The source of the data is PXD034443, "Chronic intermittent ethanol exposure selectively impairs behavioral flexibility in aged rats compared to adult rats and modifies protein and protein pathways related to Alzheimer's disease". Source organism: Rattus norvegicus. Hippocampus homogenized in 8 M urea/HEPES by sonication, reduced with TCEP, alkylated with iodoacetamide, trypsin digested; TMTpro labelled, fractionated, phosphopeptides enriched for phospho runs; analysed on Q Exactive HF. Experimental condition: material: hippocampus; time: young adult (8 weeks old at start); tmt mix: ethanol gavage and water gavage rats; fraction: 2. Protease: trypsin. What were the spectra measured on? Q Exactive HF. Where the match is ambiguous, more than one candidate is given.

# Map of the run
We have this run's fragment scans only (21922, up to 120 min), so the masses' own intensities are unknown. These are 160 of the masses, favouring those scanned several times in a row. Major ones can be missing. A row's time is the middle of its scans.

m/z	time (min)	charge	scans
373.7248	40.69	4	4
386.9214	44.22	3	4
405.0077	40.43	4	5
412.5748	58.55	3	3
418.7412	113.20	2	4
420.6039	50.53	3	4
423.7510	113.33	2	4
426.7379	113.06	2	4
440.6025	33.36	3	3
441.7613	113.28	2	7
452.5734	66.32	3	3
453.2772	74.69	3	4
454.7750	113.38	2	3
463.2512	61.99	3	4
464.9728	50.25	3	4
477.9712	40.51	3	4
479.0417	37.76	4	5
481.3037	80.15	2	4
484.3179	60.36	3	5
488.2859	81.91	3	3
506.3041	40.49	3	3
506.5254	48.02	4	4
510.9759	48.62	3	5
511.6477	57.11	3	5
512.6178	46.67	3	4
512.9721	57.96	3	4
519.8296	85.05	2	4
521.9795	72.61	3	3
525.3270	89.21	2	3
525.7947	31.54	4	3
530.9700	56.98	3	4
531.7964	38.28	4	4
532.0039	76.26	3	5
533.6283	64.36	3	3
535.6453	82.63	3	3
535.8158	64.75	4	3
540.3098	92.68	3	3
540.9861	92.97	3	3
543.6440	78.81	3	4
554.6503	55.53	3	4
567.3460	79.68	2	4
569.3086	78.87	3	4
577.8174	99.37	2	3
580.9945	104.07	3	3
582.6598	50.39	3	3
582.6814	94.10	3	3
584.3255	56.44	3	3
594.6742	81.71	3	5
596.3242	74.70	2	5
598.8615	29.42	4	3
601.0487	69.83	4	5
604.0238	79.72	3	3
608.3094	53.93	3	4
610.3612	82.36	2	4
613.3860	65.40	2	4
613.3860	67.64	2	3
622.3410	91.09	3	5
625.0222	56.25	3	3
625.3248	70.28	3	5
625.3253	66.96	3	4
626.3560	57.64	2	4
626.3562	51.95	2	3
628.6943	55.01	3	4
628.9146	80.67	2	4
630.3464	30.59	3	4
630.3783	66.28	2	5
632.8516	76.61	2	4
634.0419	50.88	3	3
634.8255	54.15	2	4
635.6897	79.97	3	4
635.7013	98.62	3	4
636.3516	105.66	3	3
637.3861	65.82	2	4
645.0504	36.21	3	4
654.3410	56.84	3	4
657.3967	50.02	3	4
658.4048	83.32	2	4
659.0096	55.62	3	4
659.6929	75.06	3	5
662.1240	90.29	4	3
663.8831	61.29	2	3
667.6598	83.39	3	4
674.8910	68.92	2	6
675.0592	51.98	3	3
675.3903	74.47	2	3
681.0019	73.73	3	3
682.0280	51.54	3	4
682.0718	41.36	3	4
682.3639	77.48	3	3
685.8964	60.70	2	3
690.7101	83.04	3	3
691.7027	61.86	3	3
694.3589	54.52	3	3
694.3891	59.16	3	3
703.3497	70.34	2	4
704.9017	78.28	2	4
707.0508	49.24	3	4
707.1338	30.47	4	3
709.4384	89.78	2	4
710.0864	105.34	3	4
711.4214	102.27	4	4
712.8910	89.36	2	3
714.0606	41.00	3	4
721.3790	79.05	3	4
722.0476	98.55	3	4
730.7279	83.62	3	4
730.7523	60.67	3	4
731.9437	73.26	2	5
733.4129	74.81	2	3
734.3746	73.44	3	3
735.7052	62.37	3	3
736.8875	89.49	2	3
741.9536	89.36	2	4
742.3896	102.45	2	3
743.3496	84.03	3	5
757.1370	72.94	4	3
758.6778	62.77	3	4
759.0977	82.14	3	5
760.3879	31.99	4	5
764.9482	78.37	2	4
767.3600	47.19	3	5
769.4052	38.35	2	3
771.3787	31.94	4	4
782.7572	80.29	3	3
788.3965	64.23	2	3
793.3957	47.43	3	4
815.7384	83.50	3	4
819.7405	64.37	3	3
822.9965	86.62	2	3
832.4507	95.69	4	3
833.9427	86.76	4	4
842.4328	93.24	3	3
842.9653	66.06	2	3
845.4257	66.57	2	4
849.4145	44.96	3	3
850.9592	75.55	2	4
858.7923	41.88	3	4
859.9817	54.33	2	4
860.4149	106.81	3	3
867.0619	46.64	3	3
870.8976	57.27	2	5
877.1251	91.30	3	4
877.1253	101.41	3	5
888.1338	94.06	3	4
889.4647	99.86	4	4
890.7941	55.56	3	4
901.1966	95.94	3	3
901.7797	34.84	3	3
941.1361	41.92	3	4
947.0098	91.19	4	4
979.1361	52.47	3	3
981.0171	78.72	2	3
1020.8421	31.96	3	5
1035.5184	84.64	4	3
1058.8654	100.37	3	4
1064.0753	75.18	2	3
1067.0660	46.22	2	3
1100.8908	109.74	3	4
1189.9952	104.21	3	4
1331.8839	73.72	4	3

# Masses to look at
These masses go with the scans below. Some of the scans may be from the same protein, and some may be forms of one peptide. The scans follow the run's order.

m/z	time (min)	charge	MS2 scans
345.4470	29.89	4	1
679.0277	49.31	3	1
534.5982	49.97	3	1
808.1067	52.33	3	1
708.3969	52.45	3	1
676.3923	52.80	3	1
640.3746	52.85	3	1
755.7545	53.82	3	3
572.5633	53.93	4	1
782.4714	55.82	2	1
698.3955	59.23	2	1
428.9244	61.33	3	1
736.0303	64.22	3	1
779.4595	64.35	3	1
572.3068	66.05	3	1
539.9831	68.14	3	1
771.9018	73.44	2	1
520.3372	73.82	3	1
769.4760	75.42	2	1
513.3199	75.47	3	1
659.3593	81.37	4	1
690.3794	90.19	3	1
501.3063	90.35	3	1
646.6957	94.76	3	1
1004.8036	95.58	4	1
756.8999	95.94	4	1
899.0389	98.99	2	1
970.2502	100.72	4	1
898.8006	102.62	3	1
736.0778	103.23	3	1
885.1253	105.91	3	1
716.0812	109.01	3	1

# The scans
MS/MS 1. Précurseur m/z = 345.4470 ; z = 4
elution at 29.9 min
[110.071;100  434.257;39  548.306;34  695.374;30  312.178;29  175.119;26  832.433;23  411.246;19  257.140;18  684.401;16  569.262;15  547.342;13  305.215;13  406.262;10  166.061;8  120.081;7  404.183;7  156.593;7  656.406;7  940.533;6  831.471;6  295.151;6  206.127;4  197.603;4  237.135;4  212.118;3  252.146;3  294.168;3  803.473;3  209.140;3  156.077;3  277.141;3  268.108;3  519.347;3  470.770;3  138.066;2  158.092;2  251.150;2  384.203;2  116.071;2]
Leading candidate: (tmtpro)-EIHFHVHR (secure)
From: Lysocardiolipin acyltransferase 1 (Lclat1, A0ABK0LNG8)
Matched peaks: 110.07: Imm-H | 120.08: Imm-F | 156.59: y(2)++ | 158.09: y(1)-NH3 | 175.12: y(1) | 206.13: y(3)++ | 237.14: y(7)++++ | 251.15: int IH | 294.17: y(2)-H2O | 295.15: y(2)-NH3 | 305.22: intact tag | 312.18: y(2) | 384.20: int FHV | 406.26: a(1) | 411.25: y(3) | 434.26: b(1) | 519.35: a(2) | 547.34: b(2) | 548.31: y(4) | 656.41: a(3) | 684.40: b(3) | 695.37: y(5) | 803.47: a(4) | 831.47: b(4) | 832.43: y(6)

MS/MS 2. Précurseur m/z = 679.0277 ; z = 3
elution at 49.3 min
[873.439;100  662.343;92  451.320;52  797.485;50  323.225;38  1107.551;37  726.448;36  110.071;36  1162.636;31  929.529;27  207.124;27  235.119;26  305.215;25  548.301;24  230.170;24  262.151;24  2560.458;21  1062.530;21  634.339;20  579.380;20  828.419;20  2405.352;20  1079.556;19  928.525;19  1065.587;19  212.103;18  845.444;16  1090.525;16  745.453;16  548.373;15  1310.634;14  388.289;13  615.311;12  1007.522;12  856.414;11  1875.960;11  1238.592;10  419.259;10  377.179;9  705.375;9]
Leading candidate: (tmtpro)-NENPNPHMAFQK(tmtpro) (secure)
From: SET binding factor 2 (Sbf2, A0A8I6A009)
Matched peaks: 110.07: Imm-H | 207.12: int PH-CO | 212.10: int NP | 235.12: int PH | 305.22: intact tag | 419.26: b(1) | 451.32: y(1) | 548.30: b(2) | 579.38: y(2) | 662.34: b(3) | 726.45: y(3) | 797.49: y(4) | 845.44: a(5) | 856.41: b(5)-NH3 | 873.44: b(5) | 928.53: y(5) | 1065.59: y(6) | 1079.56: a(7) | 1090.53: b(7)-NH3 | 1107.55: b(7) | 1162.64: y(7) | 1238.59: b(8)

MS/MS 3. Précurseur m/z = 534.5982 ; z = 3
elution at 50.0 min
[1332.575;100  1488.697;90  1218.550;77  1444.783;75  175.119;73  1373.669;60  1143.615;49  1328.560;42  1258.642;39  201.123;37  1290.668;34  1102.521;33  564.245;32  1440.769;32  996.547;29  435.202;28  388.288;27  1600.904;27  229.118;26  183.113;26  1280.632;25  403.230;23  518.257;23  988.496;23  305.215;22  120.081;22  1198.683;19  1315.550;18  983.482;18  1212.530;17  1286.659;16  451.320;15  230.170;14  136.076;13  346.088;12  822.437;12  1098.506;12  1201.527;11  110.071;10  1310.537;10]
Leading candidate: LDDDFK(tmtpro)EMER (secure)
From: Endophilin-A1 (Sh3gl2, O35179)
Matched peaks: 120.08: Imm-F | 175.12: y(1) | 201.12: a(2) | 229.12: b(2) | 305.22: intact tag | 346.09: int DDD | 435.20: y(3) | 564.25: y(4) | 822.44: int K(tmtpro)EME | 996.55: y(5) | 1143.62: y(6) | 1258.64: y(7) | 1373.67: y(8) | 1488.70: y(9)

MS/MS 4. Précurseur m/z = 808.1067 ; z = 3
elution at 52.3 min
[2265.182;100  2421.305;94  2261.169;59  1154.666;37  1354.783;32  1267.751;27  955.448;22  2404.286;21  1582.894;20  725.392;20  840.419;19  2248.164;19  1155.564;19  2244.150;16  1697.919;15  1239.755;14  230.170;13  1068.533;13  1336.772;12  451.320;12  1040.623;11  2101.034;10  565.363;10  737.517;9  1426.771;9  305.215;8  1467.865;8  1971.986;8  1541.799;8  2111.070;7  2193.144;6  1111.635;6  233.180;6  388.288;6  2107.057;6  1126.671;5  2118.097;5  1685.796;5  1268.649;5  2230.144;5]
Leading candidate: (tmtpro)-K(tmtpro)SSENLSLDDC(cam)NK(tmtpro) (secure)
From: MAP7 domain-containing protein 2 (Map7d2, D4A4L4)
Matched peaks: 305.22: intact tag | 451.32: y(1) | 565.36: y(2) | 725.39: y(3) | 737.52: b(1) | 840.42: y(4) | 955.45: y(5) | 1040.62: b(4) | 1068.53: y(6) | 1126.67: a(5) | 1154.67: b(5) | 1155.56: y(7) | 1239.76: a(6) | 1267.75: b(6) | 1268.65: y(8) | 1336.77: b(7)-H2O | 1354.78: b(7) | 1467.87: b(8) | 1582.89: b(9) | 1685.80: y(12) | 1697.92: b(10) | 1971.99: b(12)

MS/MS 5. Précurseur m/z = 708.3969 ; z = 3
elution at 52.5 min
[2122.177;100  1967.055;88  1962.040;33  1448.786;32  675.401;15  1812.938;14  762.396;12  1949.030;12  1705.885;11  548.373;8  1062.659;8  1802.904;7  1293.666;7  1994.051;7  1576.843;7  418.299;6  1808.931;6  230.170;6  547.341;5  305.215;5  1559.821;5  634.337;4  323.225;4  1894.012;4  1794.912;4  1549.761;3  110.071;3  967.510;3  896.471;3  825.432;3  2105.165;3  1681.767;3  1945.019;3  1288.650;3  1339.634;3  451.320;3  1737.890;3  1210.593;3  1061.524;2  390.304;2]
Leading candidate: (tmtpro)-LEQPC(cam)EGSLTRPK(tmtpro) (secure)
From: Complexin-2 (Cplx2, P84087)
Matched peaks: 305.22: intact tag | 390.30: a(1) | 418.30: b(1) | 451.32: y(1) | 547.34: b(2) | 548.37: y(2) | 675.40: b(3) | 1061.52: b(6) | 1062.66: y(7) | 1448.79: y(10) | 1559.82: y(11)-NH3 | 1576.84: y(11) | 1705.89: y(12)

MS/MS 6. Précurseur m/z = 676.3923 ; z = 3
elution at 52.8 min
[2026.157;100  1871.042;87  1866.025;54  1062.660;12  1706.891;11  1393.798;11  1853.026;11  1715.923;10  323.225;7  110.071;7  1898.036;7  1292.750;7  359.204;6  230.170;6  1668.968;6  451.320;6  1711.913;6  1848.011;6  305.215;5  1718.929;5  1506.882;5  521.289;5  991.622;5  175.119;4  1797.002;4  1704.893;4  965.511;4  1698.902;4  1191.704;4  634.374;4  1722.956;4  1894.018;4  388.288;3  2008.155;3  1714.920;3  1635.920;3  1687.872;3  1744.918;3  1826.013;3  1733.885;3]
Leading candidate: (tmtpro)-SEITTEASLK(tmtpro)PSR (secure)
From: Anoctamin (Ano3, F1M0A0)
Matched peaks: 175.12: y(1) | 305.22: intact tag | 359.20: y(3) | 521.29: b(2) | 634.37: b(3) | 965.51: b(6) | 991.62: y(6) | 1062.66: y(7) | 1191.70: y(8) | 1292.75: y(9) | 1393.80: y(10) | 1506.88: y(11) | 1635.92: y(12) | 1668.97: b(10)

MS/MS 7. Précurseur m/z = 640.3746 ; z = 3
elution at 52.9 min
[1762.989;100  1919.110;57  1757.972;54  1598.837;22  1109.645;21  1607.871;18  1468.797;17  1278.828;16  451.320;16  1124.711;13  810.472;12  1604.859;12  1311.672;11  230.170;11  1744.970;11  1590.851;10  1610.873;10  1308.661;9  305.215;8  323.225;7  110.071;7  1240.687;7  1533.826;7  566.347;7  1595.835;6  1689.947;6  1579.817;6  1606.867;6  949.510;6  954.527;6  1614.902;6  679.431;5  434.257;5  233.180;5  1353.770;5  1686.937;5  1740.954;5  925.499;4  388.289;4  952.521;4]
Leading candidate: (tmtpro)-EK(tmtpro)QDMLDK(tmtpro) (secure)
From: DNA repair protein SWI5 homolog (Swi5, Q63ZV7)
Matched peaks: 305.22: intact tag | 434.26: b(1) | 451.32: y(1) | 566.35: y(2) | 679.43: y(3) | 810.47: y(4) | 925.50: y(5) | 1109.65: b(4) | 1240.69: b(5) | 1353.77: b(6) | 1468.80: b(7) | 1919.11: p

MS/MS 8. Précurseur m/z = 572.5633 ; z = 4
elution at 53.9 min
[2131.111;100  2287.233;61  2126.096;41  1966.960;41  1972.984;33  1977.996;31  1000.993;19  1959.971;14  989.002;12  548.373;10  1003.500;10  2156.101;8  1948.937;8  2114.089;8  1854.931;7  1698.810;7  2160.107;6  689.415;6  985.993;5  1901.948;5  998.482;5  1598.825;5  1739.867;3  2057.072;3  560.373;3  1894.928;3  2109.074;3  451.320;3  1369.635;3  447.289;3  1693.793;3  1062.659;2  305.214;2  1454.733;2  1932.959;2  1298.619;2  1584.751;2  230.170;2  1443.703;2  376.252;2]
Leading candidate: (tmtpro)-AALEQPC(cam)EGSLTRPK(tmtpro) + a sodium ion in place of a proton (+21.982 Da) (site open) (uncertain)
From: Complexin-2 (Cplx2, P84087), if the peptide is right
Matched peaks: 305.21: intact tag | 376.25: b(1) | 447.29: b(2) | 451.32: y(1) | 548.37: y(2) | 560.37: b(3) | 689.42: b(4) | 1062.66: y(7) | 1369.64: b(10) | 1598.83: y(11) | 1739.87: b(13) | 2287.23: p

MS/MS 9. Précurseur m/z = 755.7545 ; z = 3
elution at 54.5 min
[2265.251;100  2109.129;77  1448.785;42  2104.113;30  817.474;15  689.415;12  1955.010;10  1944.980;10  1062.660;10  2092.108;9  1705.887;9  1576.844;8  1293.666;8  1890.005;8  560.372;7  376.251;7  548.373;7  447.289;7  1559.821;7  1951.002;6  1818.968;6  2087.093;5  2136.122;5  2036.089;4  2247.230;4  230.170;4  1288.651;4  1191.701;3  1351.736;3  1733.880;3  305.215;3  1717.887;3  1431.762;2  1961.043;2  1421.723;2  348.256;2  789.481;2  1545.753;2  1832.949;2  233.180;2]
Relative to scan 5, the neutral mass is about 142.07 Da heavier. The peaks in common include that scan's y(2), y(7), y(10), y(11) and y(12). Shifted by that mass: scan 5's b(1) to 560.37 (b(3) here), b(2) to 689.42 (b(4) here), b(3) to 817.47 (b(5) here).
Leading candidate: (tmtpro)-AALEQPC(cam)EGSLTRPK(tmtpro) (secure)
From: Complexin-2 (Cplx2, P84087)
Matched peaks: 305.22: intact tag | 348.26: a(1) | 376.25: b(1) | 447.29: b(2) | 548.37: y(2) | 560.37: b(3) | 689.42: b(4) | 789.48: a(5) | 817.47: b(5) | 1062.66: y(7) | 1191.70: y(8) | 1351.74: y(9) | 1431.76: y(10)-NH3 | 1448.79: y(10) | 1559.82: y(11)-NH3 | 1576.84: y(11) | 1705.89: y(12) | 1717.89: b(13) | 1818.97: y(13) | 1890.01: y(14) | 2265.25: p

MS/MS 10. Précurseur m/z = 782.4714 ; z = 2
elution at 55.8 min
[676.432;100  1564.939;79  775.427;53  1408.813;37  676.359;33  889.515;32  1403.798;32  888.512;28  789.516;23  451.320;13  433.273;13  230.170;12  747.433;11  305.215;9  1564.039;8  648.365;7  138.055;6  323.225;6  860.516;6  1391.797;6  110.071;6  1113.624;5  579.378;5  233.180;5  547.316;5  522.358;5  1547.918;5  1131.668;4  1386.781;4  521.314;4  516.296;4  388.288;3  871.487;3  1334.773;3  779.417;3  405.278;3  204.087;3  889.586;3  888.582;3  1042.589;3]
Leading candidate: (tmtpro)-QNEVLPGAK(tmtpro) (secure)
From: Autophagy related 2B (Atg2b, F1MAF8)
Matched peaks: 305.22: intact tag | 405.28: a(1) | 433.27: b(1) | 451.32: y(1) | 522.36: y(2) | 547.32: b(2) | 579.38: y(3) | 648.37: a(3) | 676.36: b(3) | 676.43: y(4) | 747.43: a(4) | 775.43: b(4) | 789.52: y(5) | 860.52: a(5) | 871.49: b(5)-NH3 | 888.51: b(5) | 888.58: y(6) | 889.59: y(6) 13C | 1042.59: b(7) | 1113.62: b(8) | 1131.67: y(8)

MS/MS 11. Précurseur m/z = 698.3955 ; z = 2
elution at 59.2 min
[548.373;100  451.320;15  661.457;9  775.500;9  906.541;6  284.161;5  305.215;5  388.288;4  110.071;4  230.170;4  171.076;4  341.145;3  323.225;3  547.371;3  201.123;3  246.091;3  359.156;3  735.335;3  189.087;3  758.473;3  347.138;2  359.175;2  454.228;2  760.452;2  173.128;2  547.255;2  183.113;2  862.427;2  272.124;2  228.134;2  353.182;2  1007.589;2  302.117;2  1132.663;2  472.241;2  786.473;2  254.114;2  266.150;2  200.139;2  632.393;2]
Leading candidate: LSTSTMNLPK(tmtpro) (secure)
From: MAP7 domain-containing protein 2 (Map7d2, D4A4L4)
Matched peaks: 171.08: int ST-H2O | 173.13: a(2) | 183.11: b(2)-H2O | 189.09: int ST | 200.14: int NL-CO | 201.12: b(2) | 228.13: int NL | 246.09: int MN | 284.16: b(3)-H2O | 305.22: intact tag | 347.14: int TMN | 359.18: int MNL | 451.32: y(1) | 472.24: b(5)-H2O | 548.37: y(2) | 661.46: y(3) | 735.34: b(7) | 758.47: y(4)-NH3 | 775.50: y(4) | 906.54: y(5) | 1007.59: y(6)

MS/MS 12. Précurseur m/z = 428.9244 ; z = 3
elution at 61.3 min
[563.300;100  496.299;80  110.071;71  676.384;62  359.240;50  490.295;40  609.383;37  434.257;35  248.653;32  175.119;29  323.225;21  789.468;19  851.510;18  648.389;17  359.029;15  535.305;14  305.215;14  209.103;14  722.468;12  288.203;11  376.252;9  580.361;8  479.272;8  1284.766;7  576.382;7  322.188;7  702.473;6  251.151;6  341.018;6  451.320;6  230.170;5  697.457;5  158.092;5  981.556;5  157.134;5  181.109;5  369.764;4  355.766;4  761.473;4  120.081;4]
Leading candidate: (tmtpro)-EELLHALR (secure)
From: Exonuclease 3'-5' domain-containing protein 2 (Exd2, B2GUW4)
Matched peaks: 110.07: Imm-H | 158.09: y(1)-NH3 | 175.12: y(1) | 181.11: int HA-CO | 209.10: int HA | 248.65: y(4)++ | 251.15: int LH | 288.20: y(2) | 305.22: intact tag | 322.19: int LHA | 359.24: y(3) | 434.26: b(1) | 479.27: y(4)-NH3 | 496.30: y(4) | 535.31: a(2) | 563.30: b(2) | 609.38: y(5) | 648.39: a(3) | 676.38: b(3) | 722.47: y(6) | 761.47: a(4) | 789.47: b(4) | 851.51: y(7) | 1284.77: p

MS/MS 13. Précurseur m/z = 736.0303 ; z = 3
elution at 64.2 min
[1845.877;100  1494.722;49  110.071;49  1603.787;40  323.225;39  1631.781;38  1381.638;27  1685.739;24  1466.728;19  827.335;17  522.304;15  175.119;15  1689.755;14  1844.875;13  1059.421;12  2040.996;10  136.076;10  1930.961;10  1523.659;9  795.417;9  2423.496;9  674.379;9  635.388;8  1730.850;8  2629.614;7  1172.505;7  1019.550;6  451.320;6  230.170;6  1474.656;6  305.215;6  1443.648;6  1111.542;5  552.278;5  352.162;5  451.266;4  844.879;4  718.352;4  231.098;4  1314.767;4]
Leading candidate: unassigned

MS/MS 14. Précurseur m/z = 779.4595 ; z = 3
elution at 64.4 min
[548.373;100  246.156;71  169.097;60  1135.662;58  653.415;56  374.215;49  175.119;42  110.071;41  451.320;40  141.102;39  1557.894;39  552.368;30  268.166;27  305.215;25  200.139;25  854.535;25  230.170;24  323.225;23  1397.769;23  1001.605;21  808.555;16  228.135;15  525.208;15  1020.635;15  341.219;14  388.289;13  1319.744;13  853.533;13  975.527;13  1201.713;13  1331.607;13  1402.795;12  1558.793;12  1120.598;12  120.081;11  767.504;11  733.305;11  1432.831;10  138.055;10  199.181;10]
Leading candidate: (tmtpro)-AK(tmtpro)PDDPSLLQDPK(tmtpro) (secure)
From: Aldo-keto reductase family 1 member B10 (Akr1b10, G3V786)
Matched peaks: 305.22: intact tag | 451.32: y(1) | 548.37: y(2) | 808.56: b(2) | 1020.64: b(4) | 1135.66: b(5) | 1201.71: y(8) | 1319.74: b(7) | 1432.83: b(8)

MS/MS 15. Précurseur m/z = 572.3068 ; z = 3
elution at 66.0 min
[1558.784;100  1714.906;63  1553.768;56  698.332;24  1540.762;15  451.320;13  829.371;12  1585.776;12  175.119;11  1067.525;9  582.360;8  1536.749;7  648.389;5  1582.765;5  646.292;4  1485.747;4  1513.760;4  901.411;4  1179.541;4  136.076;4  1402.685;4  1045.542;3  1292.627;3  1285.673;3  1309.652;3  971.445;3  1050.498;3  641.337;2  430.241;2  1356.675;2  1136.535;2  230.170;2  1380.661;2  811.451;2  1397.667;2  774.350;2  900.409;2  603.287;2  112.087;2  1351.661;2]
Leading candidate: unidentified

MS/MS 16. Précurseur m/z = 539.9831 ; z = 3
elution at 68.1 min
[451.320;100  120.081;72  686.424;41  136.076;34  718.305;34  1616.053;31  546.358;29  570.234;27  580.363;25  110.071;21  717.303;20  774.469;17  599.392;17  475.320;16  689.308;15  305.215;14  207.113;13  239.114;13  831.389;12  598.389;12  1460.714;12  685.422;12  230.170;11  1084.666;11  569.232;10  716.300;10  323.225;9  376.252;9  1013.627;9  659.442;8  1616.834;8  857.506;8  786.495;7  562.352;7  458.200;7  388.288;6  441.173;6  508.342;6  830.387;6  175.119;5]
Leading candidate: (tmtpro)-AVALDTYEK(tmtpro) (secure)
From: Conserved oligomeric Golgi complex subunit 4 (Cog4, A6IZ72)
Matched peaks: 136.08: Imm-Y | 305.22: intact tag | 376.25: b(1) | 451.32: y(1) | 475.32: b(2) | 546.36: b(3) | 562.35: y(2)-H2O | 580.36: y(2) | 659.44: b(4) | 774.47: b(5) | 857.51: b(6)-H2O

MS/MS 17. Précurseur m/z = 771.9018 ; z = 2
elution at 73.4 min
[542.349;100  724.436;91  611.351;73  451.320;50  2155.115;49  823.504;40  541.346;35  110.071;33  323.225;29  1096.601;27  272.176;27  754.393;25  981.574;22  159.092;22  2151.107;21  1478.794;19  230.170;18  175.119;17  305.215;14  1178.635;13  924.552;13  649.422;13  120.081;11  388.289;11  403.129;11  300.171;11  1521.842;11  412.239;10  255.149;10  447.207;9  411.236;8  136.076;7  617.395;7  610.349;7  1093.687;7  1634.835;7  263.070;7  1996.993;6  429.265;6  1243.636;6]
Leading candidate: WLM(ox)DGTVLC(cam)K(tmtpro) (secure)
From: Transgelin-3 (Tagln3, P37805)
Matched peaks: 159.09: Imm-W | 263.07: int M(ox)D | 272.18: a(2) | 300.17: b(2) | 305.22: intact tag | 447.21: b(3) | 451.32: y(1) | 611.35: y(2) | 724.44: y(3) | 823.50: y(4) | 924.55: y(5) | 981.57: y(6) | 1096.60: y(7) | 1243.64: y(8)

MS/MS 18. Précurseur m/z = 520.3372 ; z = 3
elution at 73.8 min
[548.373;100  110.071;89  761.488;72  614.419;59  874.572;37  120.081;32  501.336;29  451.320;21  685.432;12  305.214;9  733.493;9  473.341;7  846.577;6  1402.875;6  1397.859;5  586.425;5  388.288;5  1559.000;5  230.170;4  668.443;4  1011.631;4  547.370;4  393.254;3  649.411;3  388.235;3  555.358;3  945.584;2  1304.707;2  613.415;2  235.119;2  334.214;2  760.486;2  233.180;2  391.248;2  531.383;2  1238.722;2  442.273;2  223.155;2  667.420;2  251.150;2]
Leading candidate: (tmtpro)-PVIFLHPK(tmtpro) (secure)
From: Methylmalonyl CoA epimerase (Mcee, A0A8I6AMQ5)
Matched peaks: 110.07: Imm-H | 120.08: Imm-F | 223.16: int LH-CO | 235.12: int HP | 251.15: int LH | 305.21: intact tag | 391.25: y(4)-NH3++ | 451.32: y(1) | 473.34: a(2) | 501.34: b(2) | 548.37: y(2) | 586.43: a(3) | 614.42: b(3) | 667.42: y(3)-H2O | 685.43: y(3) | 733.49: a(4) | 761.49: b(4) | 846.58: a(5) | 874.57: b(5) | 945.58: y(5) | 1011.63: b(6) | 1559.00: p

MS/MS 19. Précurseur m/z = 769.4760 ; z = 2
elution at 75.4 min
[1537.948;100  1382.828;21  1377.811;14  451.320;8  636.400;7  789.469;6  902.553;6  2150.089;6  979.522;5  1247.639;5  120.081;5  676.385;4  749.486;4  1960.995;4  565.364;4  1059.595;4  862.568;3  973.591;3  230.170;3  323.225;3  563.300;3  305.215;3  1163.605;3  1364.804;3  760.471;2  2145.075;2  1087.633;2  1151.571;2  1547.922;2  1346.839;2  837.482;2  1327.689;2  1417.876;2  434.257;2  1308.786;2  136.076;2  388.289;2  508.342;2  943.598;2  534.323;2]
Leading candidate: (tmtpro)-EEILLANK(tmtpro) (secure)
From: Delta-1-pyrroline-5-carboxylate synthase (Aldh18a1, A0A8I6AAN3)
Matched peaks: 305.22: intact tag | 434.26: b(1) | 451.32: y(1) | 563.30: b(2) | 565.36: y(2) | 636.40: y(3) | 676.39: b(3) | 749.49: y(4) | 760.47: p-H2O++ | 789.47: b(4) | 862.57: y(5) | 902.55: b(5) | 973.59: b(6) | 1087.63: b(7) | 1537.95: p

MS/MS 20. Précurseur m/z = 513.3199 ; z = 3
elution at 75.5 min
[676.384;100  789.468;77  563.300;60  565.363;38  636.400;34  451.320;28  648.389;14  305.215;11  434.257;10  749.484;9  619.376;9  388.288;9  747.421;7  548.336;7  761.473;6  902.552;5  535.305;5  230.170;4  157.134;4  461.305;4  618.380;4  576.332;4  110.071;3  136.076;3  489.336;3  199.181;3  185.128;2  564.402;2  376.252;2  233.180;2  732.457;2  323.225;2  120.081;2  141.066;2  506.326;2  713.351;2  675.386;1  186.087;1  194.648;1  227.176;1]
The same neutral mass as scan 19, in a different charge state and at about the same time. The peaks in common include that scan's b(2), b(3), b(4), b(5), y(1), y(2), y(3) and y(4).
Leading candidate: (tmtpro)-EEILLANK(tmtpro) (secure)
From: Delta-1-pyrroline-5-carboxylate synthase (Aldh18a1, A0A8I6AAN3)
Matched peaks: 157.13: int LA-CO | 185.13: int LA | 186.09: int AN | 199.18: int IL-CO | 227.18: int IL | 305.22: intact tag | 434.26: b(1) | 451.32: y(1) | 535.31: a(2) | 548.34: y(2)-NH3 | 563.30: b(2) | 565.36: y(2) | 619.38: y(3)-NH3 | 636.40: y(3) | 648.39: a(3) | 676.38: b(3) | 732.46: y(4)-NH3 | 749.48: y(4) | 761.47: a(4) | 789.47: b(4) | 902.55: b(5)

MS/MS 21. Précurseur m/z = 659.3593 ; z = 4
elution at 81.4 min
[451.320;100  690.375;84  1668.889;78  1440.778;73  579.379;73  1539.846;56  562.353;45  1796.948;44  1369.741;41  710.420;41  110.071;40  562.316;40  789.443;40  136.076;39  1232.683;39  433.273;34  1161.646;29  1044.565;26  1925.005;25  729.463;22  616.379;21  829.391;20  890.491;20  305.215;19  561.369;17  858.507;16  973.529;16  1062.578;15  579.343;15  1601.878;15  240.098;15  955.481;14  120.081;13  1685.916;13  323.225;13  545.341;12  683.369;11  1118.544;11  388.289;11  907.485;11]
Leading candidate: (tmtpro)-QEQVTTAVAHAVEQQMQK(tmtpro) (secure)
From: Calcium homeostasis endoplasmic reticulum protein (Cherp, D3ZAX5)
Matched peaks: 110.07: Imm-H | 305.22: intact tag | 433.27: b(1) | 451.32: y(1) | 561.37: y(2)-H2O | 562.32: b(2) | 562.35: y(2)-NH3 | 579.38: y(2) | 690.38: b(3) | 710.42: y(3) | 789.44: b(4) | 890.49: b(5) | 973.53: b(6)-H2O | 1044.57: b(7)-H2O | 1062.58: b(7) | 1161.65: b(8) | 1232.68: b(9) | 1369.74: b(10) | 1440.78: b(11) | 1539.85: b(12) | 1668.89: b(13) | 1796.95: b(14) | 1925.01: b(15)

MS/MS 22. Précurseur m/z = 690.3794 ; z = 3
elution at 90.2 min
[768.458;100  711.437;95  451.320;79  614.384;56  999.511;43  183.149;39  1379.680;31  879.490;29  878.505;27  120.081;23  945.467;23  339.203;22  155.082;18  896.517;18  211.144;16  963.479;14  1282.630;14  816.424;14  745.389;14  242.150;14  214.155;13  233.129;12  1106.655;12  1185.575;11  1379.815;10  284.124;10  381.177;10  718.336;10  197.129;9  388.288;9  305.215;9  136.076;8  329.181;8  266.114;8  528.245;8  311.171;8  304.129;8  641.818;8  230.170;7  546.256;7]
Leading candidate: QLSFSLSAEPIQGPYK(tmtpro) (secure)
From: Alpha-1-inhibitor 3 (A1i3, P14046) (or a close relative)
Matched peaks: 120.08: Imm-F | 136.08: Imm-Y | 155.08: int GP | 183.15: int PI-CO | 211.14: int PI | 214.16: a(2) | 242.15: b(2) | 305.22: intact tag | 311.17: b(3)-H2O | 329.18: b(3) | 339.20: int PIQ | 451.32: y(1) | 546.26: b(5)-NH3 | 614.38: y(2) | 711.44: y(3) | 745.39: b(7)-H2O | 768.46: y(4) | 816.42: b(8)-H2O | 879.49: y(5)-NH3 | 896.52: y(5) | 945.47: b(9)-H2O | 963.48: b(9) | 1106.66: y(7)

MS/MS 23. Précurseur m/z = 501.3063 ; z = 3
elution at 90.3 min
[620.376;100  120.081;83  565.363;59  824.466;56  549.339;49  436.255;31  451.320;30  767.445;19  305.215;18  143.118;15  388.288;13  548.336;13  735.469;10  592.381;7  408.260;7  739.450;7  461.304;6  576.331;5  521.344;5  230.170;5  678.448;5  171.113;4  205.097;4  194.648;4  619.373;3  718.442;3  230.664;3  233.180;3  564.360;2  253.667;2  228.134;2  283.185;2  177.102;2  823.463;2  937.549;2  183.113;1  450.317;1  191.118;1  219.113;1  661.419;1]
Leading candidate: (tmtpro)-FIVC(cam)LNK(tmtpro) (probable)
From: DNA-dependent protein kinase catalytic subunit (Prkdc, D3ZTN0)
Matched peaks: 120.08: Imm-F | 228.13: int LN | 283.19: y(2)++ | 305.22: intact tag | 451.32: y(1) | 548.34: y(2)-NH3 | 565.36: b(2) | 661.42: y(3)-NH3 | 678.45: y(3) | 824.47: b(4) | 937.55: b(5)

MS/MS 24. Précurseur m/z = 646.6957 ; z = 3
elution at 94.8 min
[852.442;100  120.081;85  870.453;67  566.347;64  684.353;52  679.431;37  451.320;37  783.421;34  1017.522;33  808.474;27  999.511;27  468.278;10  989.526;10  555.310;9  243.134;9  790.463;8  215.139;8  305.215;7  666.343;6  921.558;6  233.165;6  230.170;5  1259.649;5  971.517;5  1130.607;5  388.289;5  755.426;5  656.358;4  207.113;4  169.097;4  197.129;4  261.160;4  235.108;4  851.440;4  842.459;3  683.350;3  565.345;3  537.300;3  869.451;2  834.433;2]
Leading candidate: (tmtpro)-YSEVSFLELDK(tmtpro) (secure)
From: Nuclear receptor binding protein 2 (Nrbp2, D3ZA69)
Matched peaks: 120.08: Imm-F | 207.11: int SF-CO | 215.14: int LE-CO | 233.17: int FL-CO | 235.11: int SF | 243.13: int LE | 261.16: int FL | 305.22: intact tag | 451.32: y(1) | 468.28: b(1) | 537.30: b(2)-H2O | 555.31: b(2) | 566.35: y(2) | 656.36: a(3) | 666.34: b(3)-H2O | 679.43: y(3) | 684.35: b(3) | 755.43: a(4) | 783.42: b(4) | 790.46: y(4)-H2O | 808.47: y(4) | 842.46: a(5) | 852.44: b(5)-H2O | 870.45: b(5) | 921.56: y(5) | 989.53: a(6) | 999.51: b(6)-H2O | 1017.52: b(6) | 1130.61: b(7) | 1259.65: b(8)

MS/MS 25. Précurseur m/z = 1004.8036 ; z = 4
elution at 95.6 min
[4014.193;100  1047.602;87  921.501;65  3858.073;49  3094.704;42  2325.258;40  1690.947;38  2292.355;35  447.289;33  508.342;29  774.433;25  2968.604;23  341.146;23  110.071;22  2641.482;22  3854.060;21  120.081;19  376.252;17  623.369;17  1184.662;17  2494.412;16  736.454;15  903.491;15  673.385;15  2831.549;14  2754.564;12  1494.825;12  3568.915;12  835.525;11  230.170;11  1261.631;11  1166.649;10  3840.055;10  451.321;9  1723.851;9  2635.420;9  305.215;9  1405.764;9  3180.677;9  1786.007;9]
Leading candidate: (tmtpro)-AAPETFPQDIFSN(deam)GLK(tmtpro)PVGGPVHPDVLDGK(tmtpro) (probable)
From: MAP7 domain-containing protein 2 (Map7d2, D4A4L4)
Matched peaks: 110.07: Imm-H | 120.08: Imm-F | 305.22: intact tag | 341.15: int PQD | 376.25: b(1) | 447.29: b(2) | 451.32: y(1) | 508.34: y(2) | 623.37: y(3) | 673.39: b(4) | 736.45: y(4) | 774.43: b(5) | 835.53: y(5) | 903.49: b(6)-H2O | 921.50: b(6) | 1047.60: y(7) | 1166.65: y(8)-H2O | 1184.66: y(8) | 1261.63: b(9) | 1494.83: y(12) | 1690.95: y(14) | 1723.85: b(13)

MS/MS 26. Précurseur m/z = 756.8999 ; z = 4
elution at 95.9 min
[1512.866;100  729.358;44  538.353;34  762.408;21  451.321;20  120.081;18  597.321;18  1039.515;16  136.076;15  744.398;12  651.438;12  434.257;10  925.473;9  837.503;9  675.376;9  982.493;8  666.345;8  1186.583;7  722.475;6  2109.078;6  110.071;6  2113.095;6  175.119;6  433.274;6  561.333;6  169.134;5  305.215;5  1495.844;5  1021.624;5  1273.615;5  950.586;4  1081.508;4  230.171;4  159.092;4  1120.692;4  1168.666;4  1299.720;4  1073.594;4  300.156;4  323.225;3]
Leading candidate: (tmtpro)-QQNSYGGFSSTQDTVVALDALSK(tmtpro) (secure)
From: Alpha-1-inhibitor 3 (A1i3, P14046)
Matched peaks: 120.08: Imm-F | 136.08: Imm-Y | 300.16: int ALD | 305.22: intact tag | 433.27: b(1) | 451.32: y(1) | 538.35: y(2) | 561.33: b(2) | 651.44: y(3) | 675.38: b(3) | 722.48: y(4) | 744.40: b(4)-H2O | 762.41: b(4) | 837.50: y(5) | 925.47: b(5) | 950.59: y(6) | 982.49: b(6) | 1021.62: y(7) | 1039.52: b(7) | 1120.69: y(8) | 1186.58: b(8) | 1273.62: b(9)

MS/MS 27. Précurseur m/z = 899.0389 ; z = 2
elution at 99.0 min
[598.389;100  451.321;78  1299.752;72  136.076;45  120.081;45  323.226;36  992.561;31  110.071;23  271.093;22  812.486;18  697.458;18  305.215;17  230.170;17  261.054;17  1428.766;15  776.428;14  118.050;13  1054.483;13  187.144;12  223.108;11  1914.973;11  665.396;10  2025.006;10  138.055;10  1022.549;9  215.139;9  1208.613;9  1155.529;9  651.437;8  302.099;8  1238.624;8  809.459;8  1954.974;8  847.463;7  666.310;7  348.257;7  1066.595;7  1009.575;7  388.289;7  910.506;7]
Leading candidate: unassigned

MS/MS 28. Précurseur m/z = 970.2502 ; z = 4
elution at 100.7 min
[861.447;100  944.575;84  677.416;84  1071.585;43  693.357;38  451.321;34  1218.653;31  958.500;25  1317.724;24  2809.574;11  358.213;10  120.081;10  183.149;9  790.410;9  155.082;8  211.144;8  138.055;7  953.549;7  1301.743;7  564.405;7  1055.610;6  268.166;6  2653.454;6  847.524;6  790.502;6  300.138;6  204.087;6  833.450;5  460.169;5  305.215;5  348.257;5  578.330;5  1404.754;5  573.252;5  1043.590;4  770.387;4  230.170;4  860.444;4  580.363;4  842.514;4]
Leading candidate: (tmtpro)-AMADPAPIFVSDGSAAAQC(cam)PMAISAAQPGLPEK(tmtpro) (secure)
From: Rho GTPase activating protein 32 (Arhgap32, A0ABK0LN08)
Matched peaks: 120.08: Imm-F | 155.08: int PG | 183.15: int PI-CO | 211.14: int PI | 268.17: int PGL | 300.14: int PMA | 305.22: intact tag | 348.26: a(1) | 358.21: int PIF | 451.32: y(1) | 460.17: int C(cam)PMA | 578.33: b(3) | 580.36: y(2) | 677.42: y(3) | 693.36: b(4) | 790.41: b(5) | 790.50: y(4) | 833.45: a(6) | 847.52: y(5) | 861.45: b(6) | 944.58: y(6) | 958.50: b(7) | 1043.59: a(8) | 1055.61: y(7)-NH3 | 1071.59: b(8) | 1218.65: b(9) | 1301.74: y(10) | 1317.72: b(10) | 1404.75: b(11)

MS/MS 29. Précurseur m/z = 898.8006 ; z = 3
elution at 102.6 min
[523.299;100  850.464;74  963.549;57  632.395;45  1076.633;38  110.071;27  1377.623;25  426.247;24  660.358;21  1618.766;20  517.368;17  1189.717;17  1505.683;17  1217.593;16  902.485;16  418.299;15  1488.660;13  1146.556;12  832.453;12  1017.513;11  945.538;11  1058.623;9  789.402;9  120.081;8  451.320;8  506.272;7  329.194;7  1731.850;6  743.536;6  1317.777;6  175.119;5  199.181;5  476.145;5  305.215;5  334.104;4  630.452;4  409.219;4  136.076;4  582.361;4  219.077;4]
Leading candidate: (tmtpro)-LVDW(diox)IILQC(cam)AEDIEHPPPGR (probable)
From: Transgelin-3 (Tagln3, P37805)
Matched peaks: 110.07: Imm-H | 175.12: y(1) | 305.22: intact tag | 329.19: y(3) | 334.10: int DW(diox) | 409.22: y(4)-NH3 | 418.30: b(1) | 426.25: y(4) | 476.15: int C(cam)AED | 506.27: y(5)-NH3 | 517.37: b(2) | 523.30: y(5) | 632.40: b(3) | 660.36: y(6) | 789.40: y(7) | 832.45: b(4)-H2O | 850.46: b(4) | 902.49: y(8) | 945.54: b(5)-H2O | 963.55: b(5) | 1017.51: y(9) | 1058.62: b(6)-H2O | 1076.63: b(6) | 1146.56: y(10) | 1189.72: b(7) | 1217.59: y(11) | 1317.78: b(8) | 1377.62: y(12) | 1488.66: y(13)-NH3 | 1505.68: y(13) | 1618.77: y(14) | 1731.85: y(15)

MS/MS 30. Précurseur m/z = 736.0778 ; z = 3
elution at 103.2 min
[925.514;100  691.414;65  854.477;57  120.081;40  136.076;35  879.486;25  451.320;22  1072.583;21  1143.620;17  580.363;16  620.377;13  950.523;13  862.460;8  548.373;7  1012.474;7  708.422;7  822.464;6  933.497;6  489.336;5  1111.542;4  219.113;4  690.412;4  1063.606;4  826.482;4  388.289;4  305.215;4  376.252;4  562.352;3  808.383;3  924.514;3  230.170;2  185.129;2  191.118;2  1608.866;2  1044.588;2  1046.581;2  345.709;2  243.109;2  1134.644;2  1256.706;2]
Leading candidate: (tmtpro)-ALMAYAFALAGNQEK(tmtpro) (secure)
From: Alpha-1-inhibitor 3 (A1i3, P14046)
Matched peaks: 120.08: Imm-F | 136.08: Imm-Y | 185.13: int AL | 191.12: int AF-CO | 219.11: int AF | 243.11: int NQ | 305.22: intact tag | 345.71: y(3)-H2O++ | 376.25: b(1) | 451.32: y(1) | 489.34: b(2) | 562.35: y(2)-H2O | 580.36: y(2) | 620.38: b(3) | 690.41: y(3)-H2O | 691.41: b(4) | 708.42: y(3) | 822.46: y(4) | 826.48: a(5) | 854.48: b(5) | 862.46: y(5)-NH3 | 879.49: y(5) | 925.51: b(6) | 933.50: y(6)-NH3 | 950.52: y(6) | 1044.59: a(7) | 1046.58: y(7)-NH3 | 1063.61: y(7) | 1072.58: b(7) | 1134.64: y(8) | 1143.62: b(8) | 1256.71: b(9) | 1608.87: b(13)-H2O

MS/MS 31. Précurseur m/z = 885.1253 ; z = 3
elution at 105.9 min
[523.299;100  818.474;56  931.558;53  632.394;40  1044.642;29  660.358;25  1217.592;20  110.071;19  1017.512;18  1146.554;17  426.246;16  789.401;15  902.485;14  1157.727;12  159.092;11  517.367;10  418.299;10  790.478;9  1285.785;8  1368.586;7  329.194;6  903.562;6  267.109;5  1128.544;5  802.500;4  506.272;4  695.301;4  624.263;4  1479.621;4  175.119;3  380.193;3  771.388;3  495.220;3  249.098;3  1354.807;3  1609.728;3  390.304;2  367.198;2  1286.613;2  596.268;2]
Compared with scan 29, the neutral mass is about 41.03 Da lighter. The peaks in common include that scan's y(4), y(5), y(6), y(7), y(8), y(9), y(10) and y(11).
Leading candidate: (tmtpro)-LVDWIILQC(triox)AEDIEHPPPGR (probable)
From: Transgelin-3 (Tagln3, P37805)
Matched peaks: 110.07: Imm-H | 159.09: Imm-W | 175.12: y(1) | 249.10: int EH-H2O | 267.11: int EH | 329.19: y(3) | 380.19: int IEH | 390.30: a(1) | 418.30: b(1) | 426.25: y(4) | 495.22: int DIEH | 506.27: y(5)-NH3 | 517.37: b(2) | 523.30: y(5) | 632.39: b(3) | 660.36: y(6) | 771.39: y(7)-H2O | 789.40: y(7) | 790.48: a(4) | 818.47: b(4) | 902.49: y(8) | 903.56: a(5) | 931.56: b(5) | 1017.51: y(9) | 1044.64: b(6) | 1128.54: y(10)-H2O | 1146.55: y(10) | 1157.73: b(7) | 1217.59: y(11) | 1285.79: b(8) | 1368.59: y(12) | 1479.62: y(13)-NH3 | 1609.73: y(14)

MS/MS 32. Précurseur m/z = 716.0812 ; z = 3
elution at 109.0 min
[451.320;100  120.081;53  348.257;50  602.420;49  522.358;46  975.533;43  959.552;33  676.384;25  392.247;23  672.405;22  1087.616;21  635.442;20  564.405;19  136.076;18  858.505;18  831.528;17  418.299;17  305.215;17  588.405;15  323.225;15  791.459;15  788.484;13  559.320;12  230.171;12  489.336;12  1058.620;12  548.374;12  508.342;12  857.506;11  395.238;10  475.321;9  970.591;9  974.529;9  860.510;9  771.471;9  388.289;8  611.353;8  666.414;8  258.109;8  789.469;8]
Leading candidate: (tmtpro)-LEEIADLVTSVLSSPIR (secure)
From: RCG23322, isoform CRA_a (Ppp4r3b, A6JQA6)
Matched peaks: 305.22: intact tag | 418.30: b(1) | 559.32: y(5) | 672.41: y(6) | 676.38: b(3) | 771.47: y(7) | 789.47: b(4) | 858.51: y(8) | 860.51: b(5) | 959.55: y(9) | 975.53: b(6) | 1058.62: y(10)

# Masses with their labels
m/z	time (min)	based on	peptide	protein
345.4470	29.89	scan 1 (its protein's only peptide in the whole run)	(tmtpro)-EIHFHVHR	Lclat1 (rests on one peptide)
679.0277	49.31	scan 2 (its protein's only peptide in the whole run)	(tmtpro)-NENPNPHMAFQK(tmtpro)	Sbf2 (rests on one peptide)
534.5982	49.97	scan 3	LDDDFK(tmtpro)EMER	Sh3gl2
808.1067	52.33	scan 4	(tmtpro)-K(tmtpro)SSENLSLDDC(cam)NK(tmtpro)	Map7d2
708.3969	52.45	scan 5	(tmtpro)-LEQPC(cam)EGSLTRPK(tmtpro)	Cplx2
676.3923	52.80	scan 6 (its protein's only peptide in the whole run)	(tmtpro)-SEITTEASLK(tmtpro)PSR	Ano3 (rests on one peptide)
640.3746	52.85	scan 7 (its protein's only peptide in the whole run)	(tmtpro)-EK(tmtpro)QDMLDK(tmtpro)	Swi5 (rests on one peptide)
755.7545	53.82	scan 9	(tmtpro)-AALEQPC(cam)EGSLTRPK(tmtpro)	Cplx2
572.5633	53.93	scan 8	(tmtpro)-AALEQPC(cam)EGSLTRPK(tmtpro) plus a sodium ion in place of a proton (+21.982 Da), site not determined (only a guess)	Cplx2, if the peptide is right
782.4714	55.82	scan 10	(tmtpro)-QNEVLPGAK(tmtpro)	Atg2b
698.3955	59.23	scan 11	LSTSTMNLPK(tmtpro)	Map7d2
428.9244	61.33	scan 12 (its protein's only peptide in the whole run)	(tmtpro)-EELLHALR	Exd2 (rests on one peptide)
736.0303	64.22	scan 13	no label	-
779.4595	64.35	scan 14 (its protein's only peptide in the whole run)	(tmtpro)-AK(tmtpro)PDDPSLLQDPK(tmtpro)	Akr1b10 (rests on one peptide)
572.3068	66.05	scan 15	no label	-
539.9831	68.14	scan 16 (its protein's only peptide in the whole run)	(tmtpro)-AVALDTYEK(tmtpro)	Cog4 (rests on one peptide)
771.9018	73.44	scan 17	WLM(ox)DGTVLC(cam)K(tmtpro)	Tagln3
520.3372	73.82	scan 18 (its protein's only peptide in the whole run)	(tmtpro)-PVIFLHPK(tmtpro)	Mcee (rests on one peptide)
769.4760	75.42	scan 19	(tmtpro)-EEILLANK(tmtpro)	Aldh18a1
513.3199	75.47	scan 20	(tmtpro)-EEILLANK(tmtpro)	Aldh18a1
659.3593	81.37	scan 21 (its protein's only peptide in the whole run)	(tmtpro)-QEQVTTAVAHAVEQQMQK(tmtpro)	Cherp (rests on one peptide)
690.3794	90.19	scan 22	QLSFSLSAEPIQGPYK(tmtpro)	A1i3 (or a close relative)
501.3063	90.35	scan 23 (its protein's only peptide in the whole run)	(tmtpro)-FIVC(cam)LNK(tmtpro)	Prkdc (rests on one peptide)
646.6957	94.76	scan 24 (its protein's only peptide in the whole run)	(tmtpro)-YSEVSFLELDK(tmtpro)	Nrbp2 (rests on one peptide)
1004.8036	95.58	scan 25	(tmtpro)-AAPETFPQDIFSN(deam)GLK(tmtpro)PVGGPVHPDVLDGK(tmtpro)	Map7d2
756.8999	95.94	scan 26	(tmtpro)-QQNSYGGFSSTQDTVVALDALSK(tmtpro)	A1i3
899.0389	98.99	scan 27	no label	-
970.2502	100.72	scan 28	(tmtpro)-AMADPAPIFVSDGSAAAQC(cam)PMAISAAQPGLPEK(tmtpro)	Arhgap32
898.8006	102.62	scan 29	(tmtpro)-LVDW(diox)IILQC(cam)AEDIEHPPPGR	Tagln3
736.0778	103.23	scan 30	(tmtpro)-ALMAYAFALAGNQEK(tmtpro)	A1i3
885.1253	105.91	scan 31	(tmtpro)-LVDWIILQC(triox)AEDIEHPPPGR	Tagln3
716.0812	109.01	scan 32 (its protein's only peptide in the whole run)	(tmtpro)-LEEIADLVTSVLSSPIR	Ppp4r3b (rests on one peptide)

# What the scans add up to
- Scans 4, 11 and 25: 3 peptides of MAP7 domain-containing protein 2 (Map7d2, D4A4L4). These scans cover residues 203-212, 635-664 and 732-744 of its 763 residues.
- Scans 5 and 9: 2 peptides of Complexin-2 (Cplx2, P84087). These scans cover residues 84-98 of its 134 residues. Scan 8 may belong here too.
- Scans 17, 29 and 31: 2 peptides of Transgelin-3 (Tagln3, P37805). These scans cover residues 30-49 and 55-64 of its 199 residues.
- Scans 22, 26 and 30: 3 peptides of Alpha-1-inhibitor 3 (A1i3, P14046). These scans cover residues 189-204, 1151-1165 and 1244-1266 of its 1477 residues. 1 of the peptides could also come from a close relative.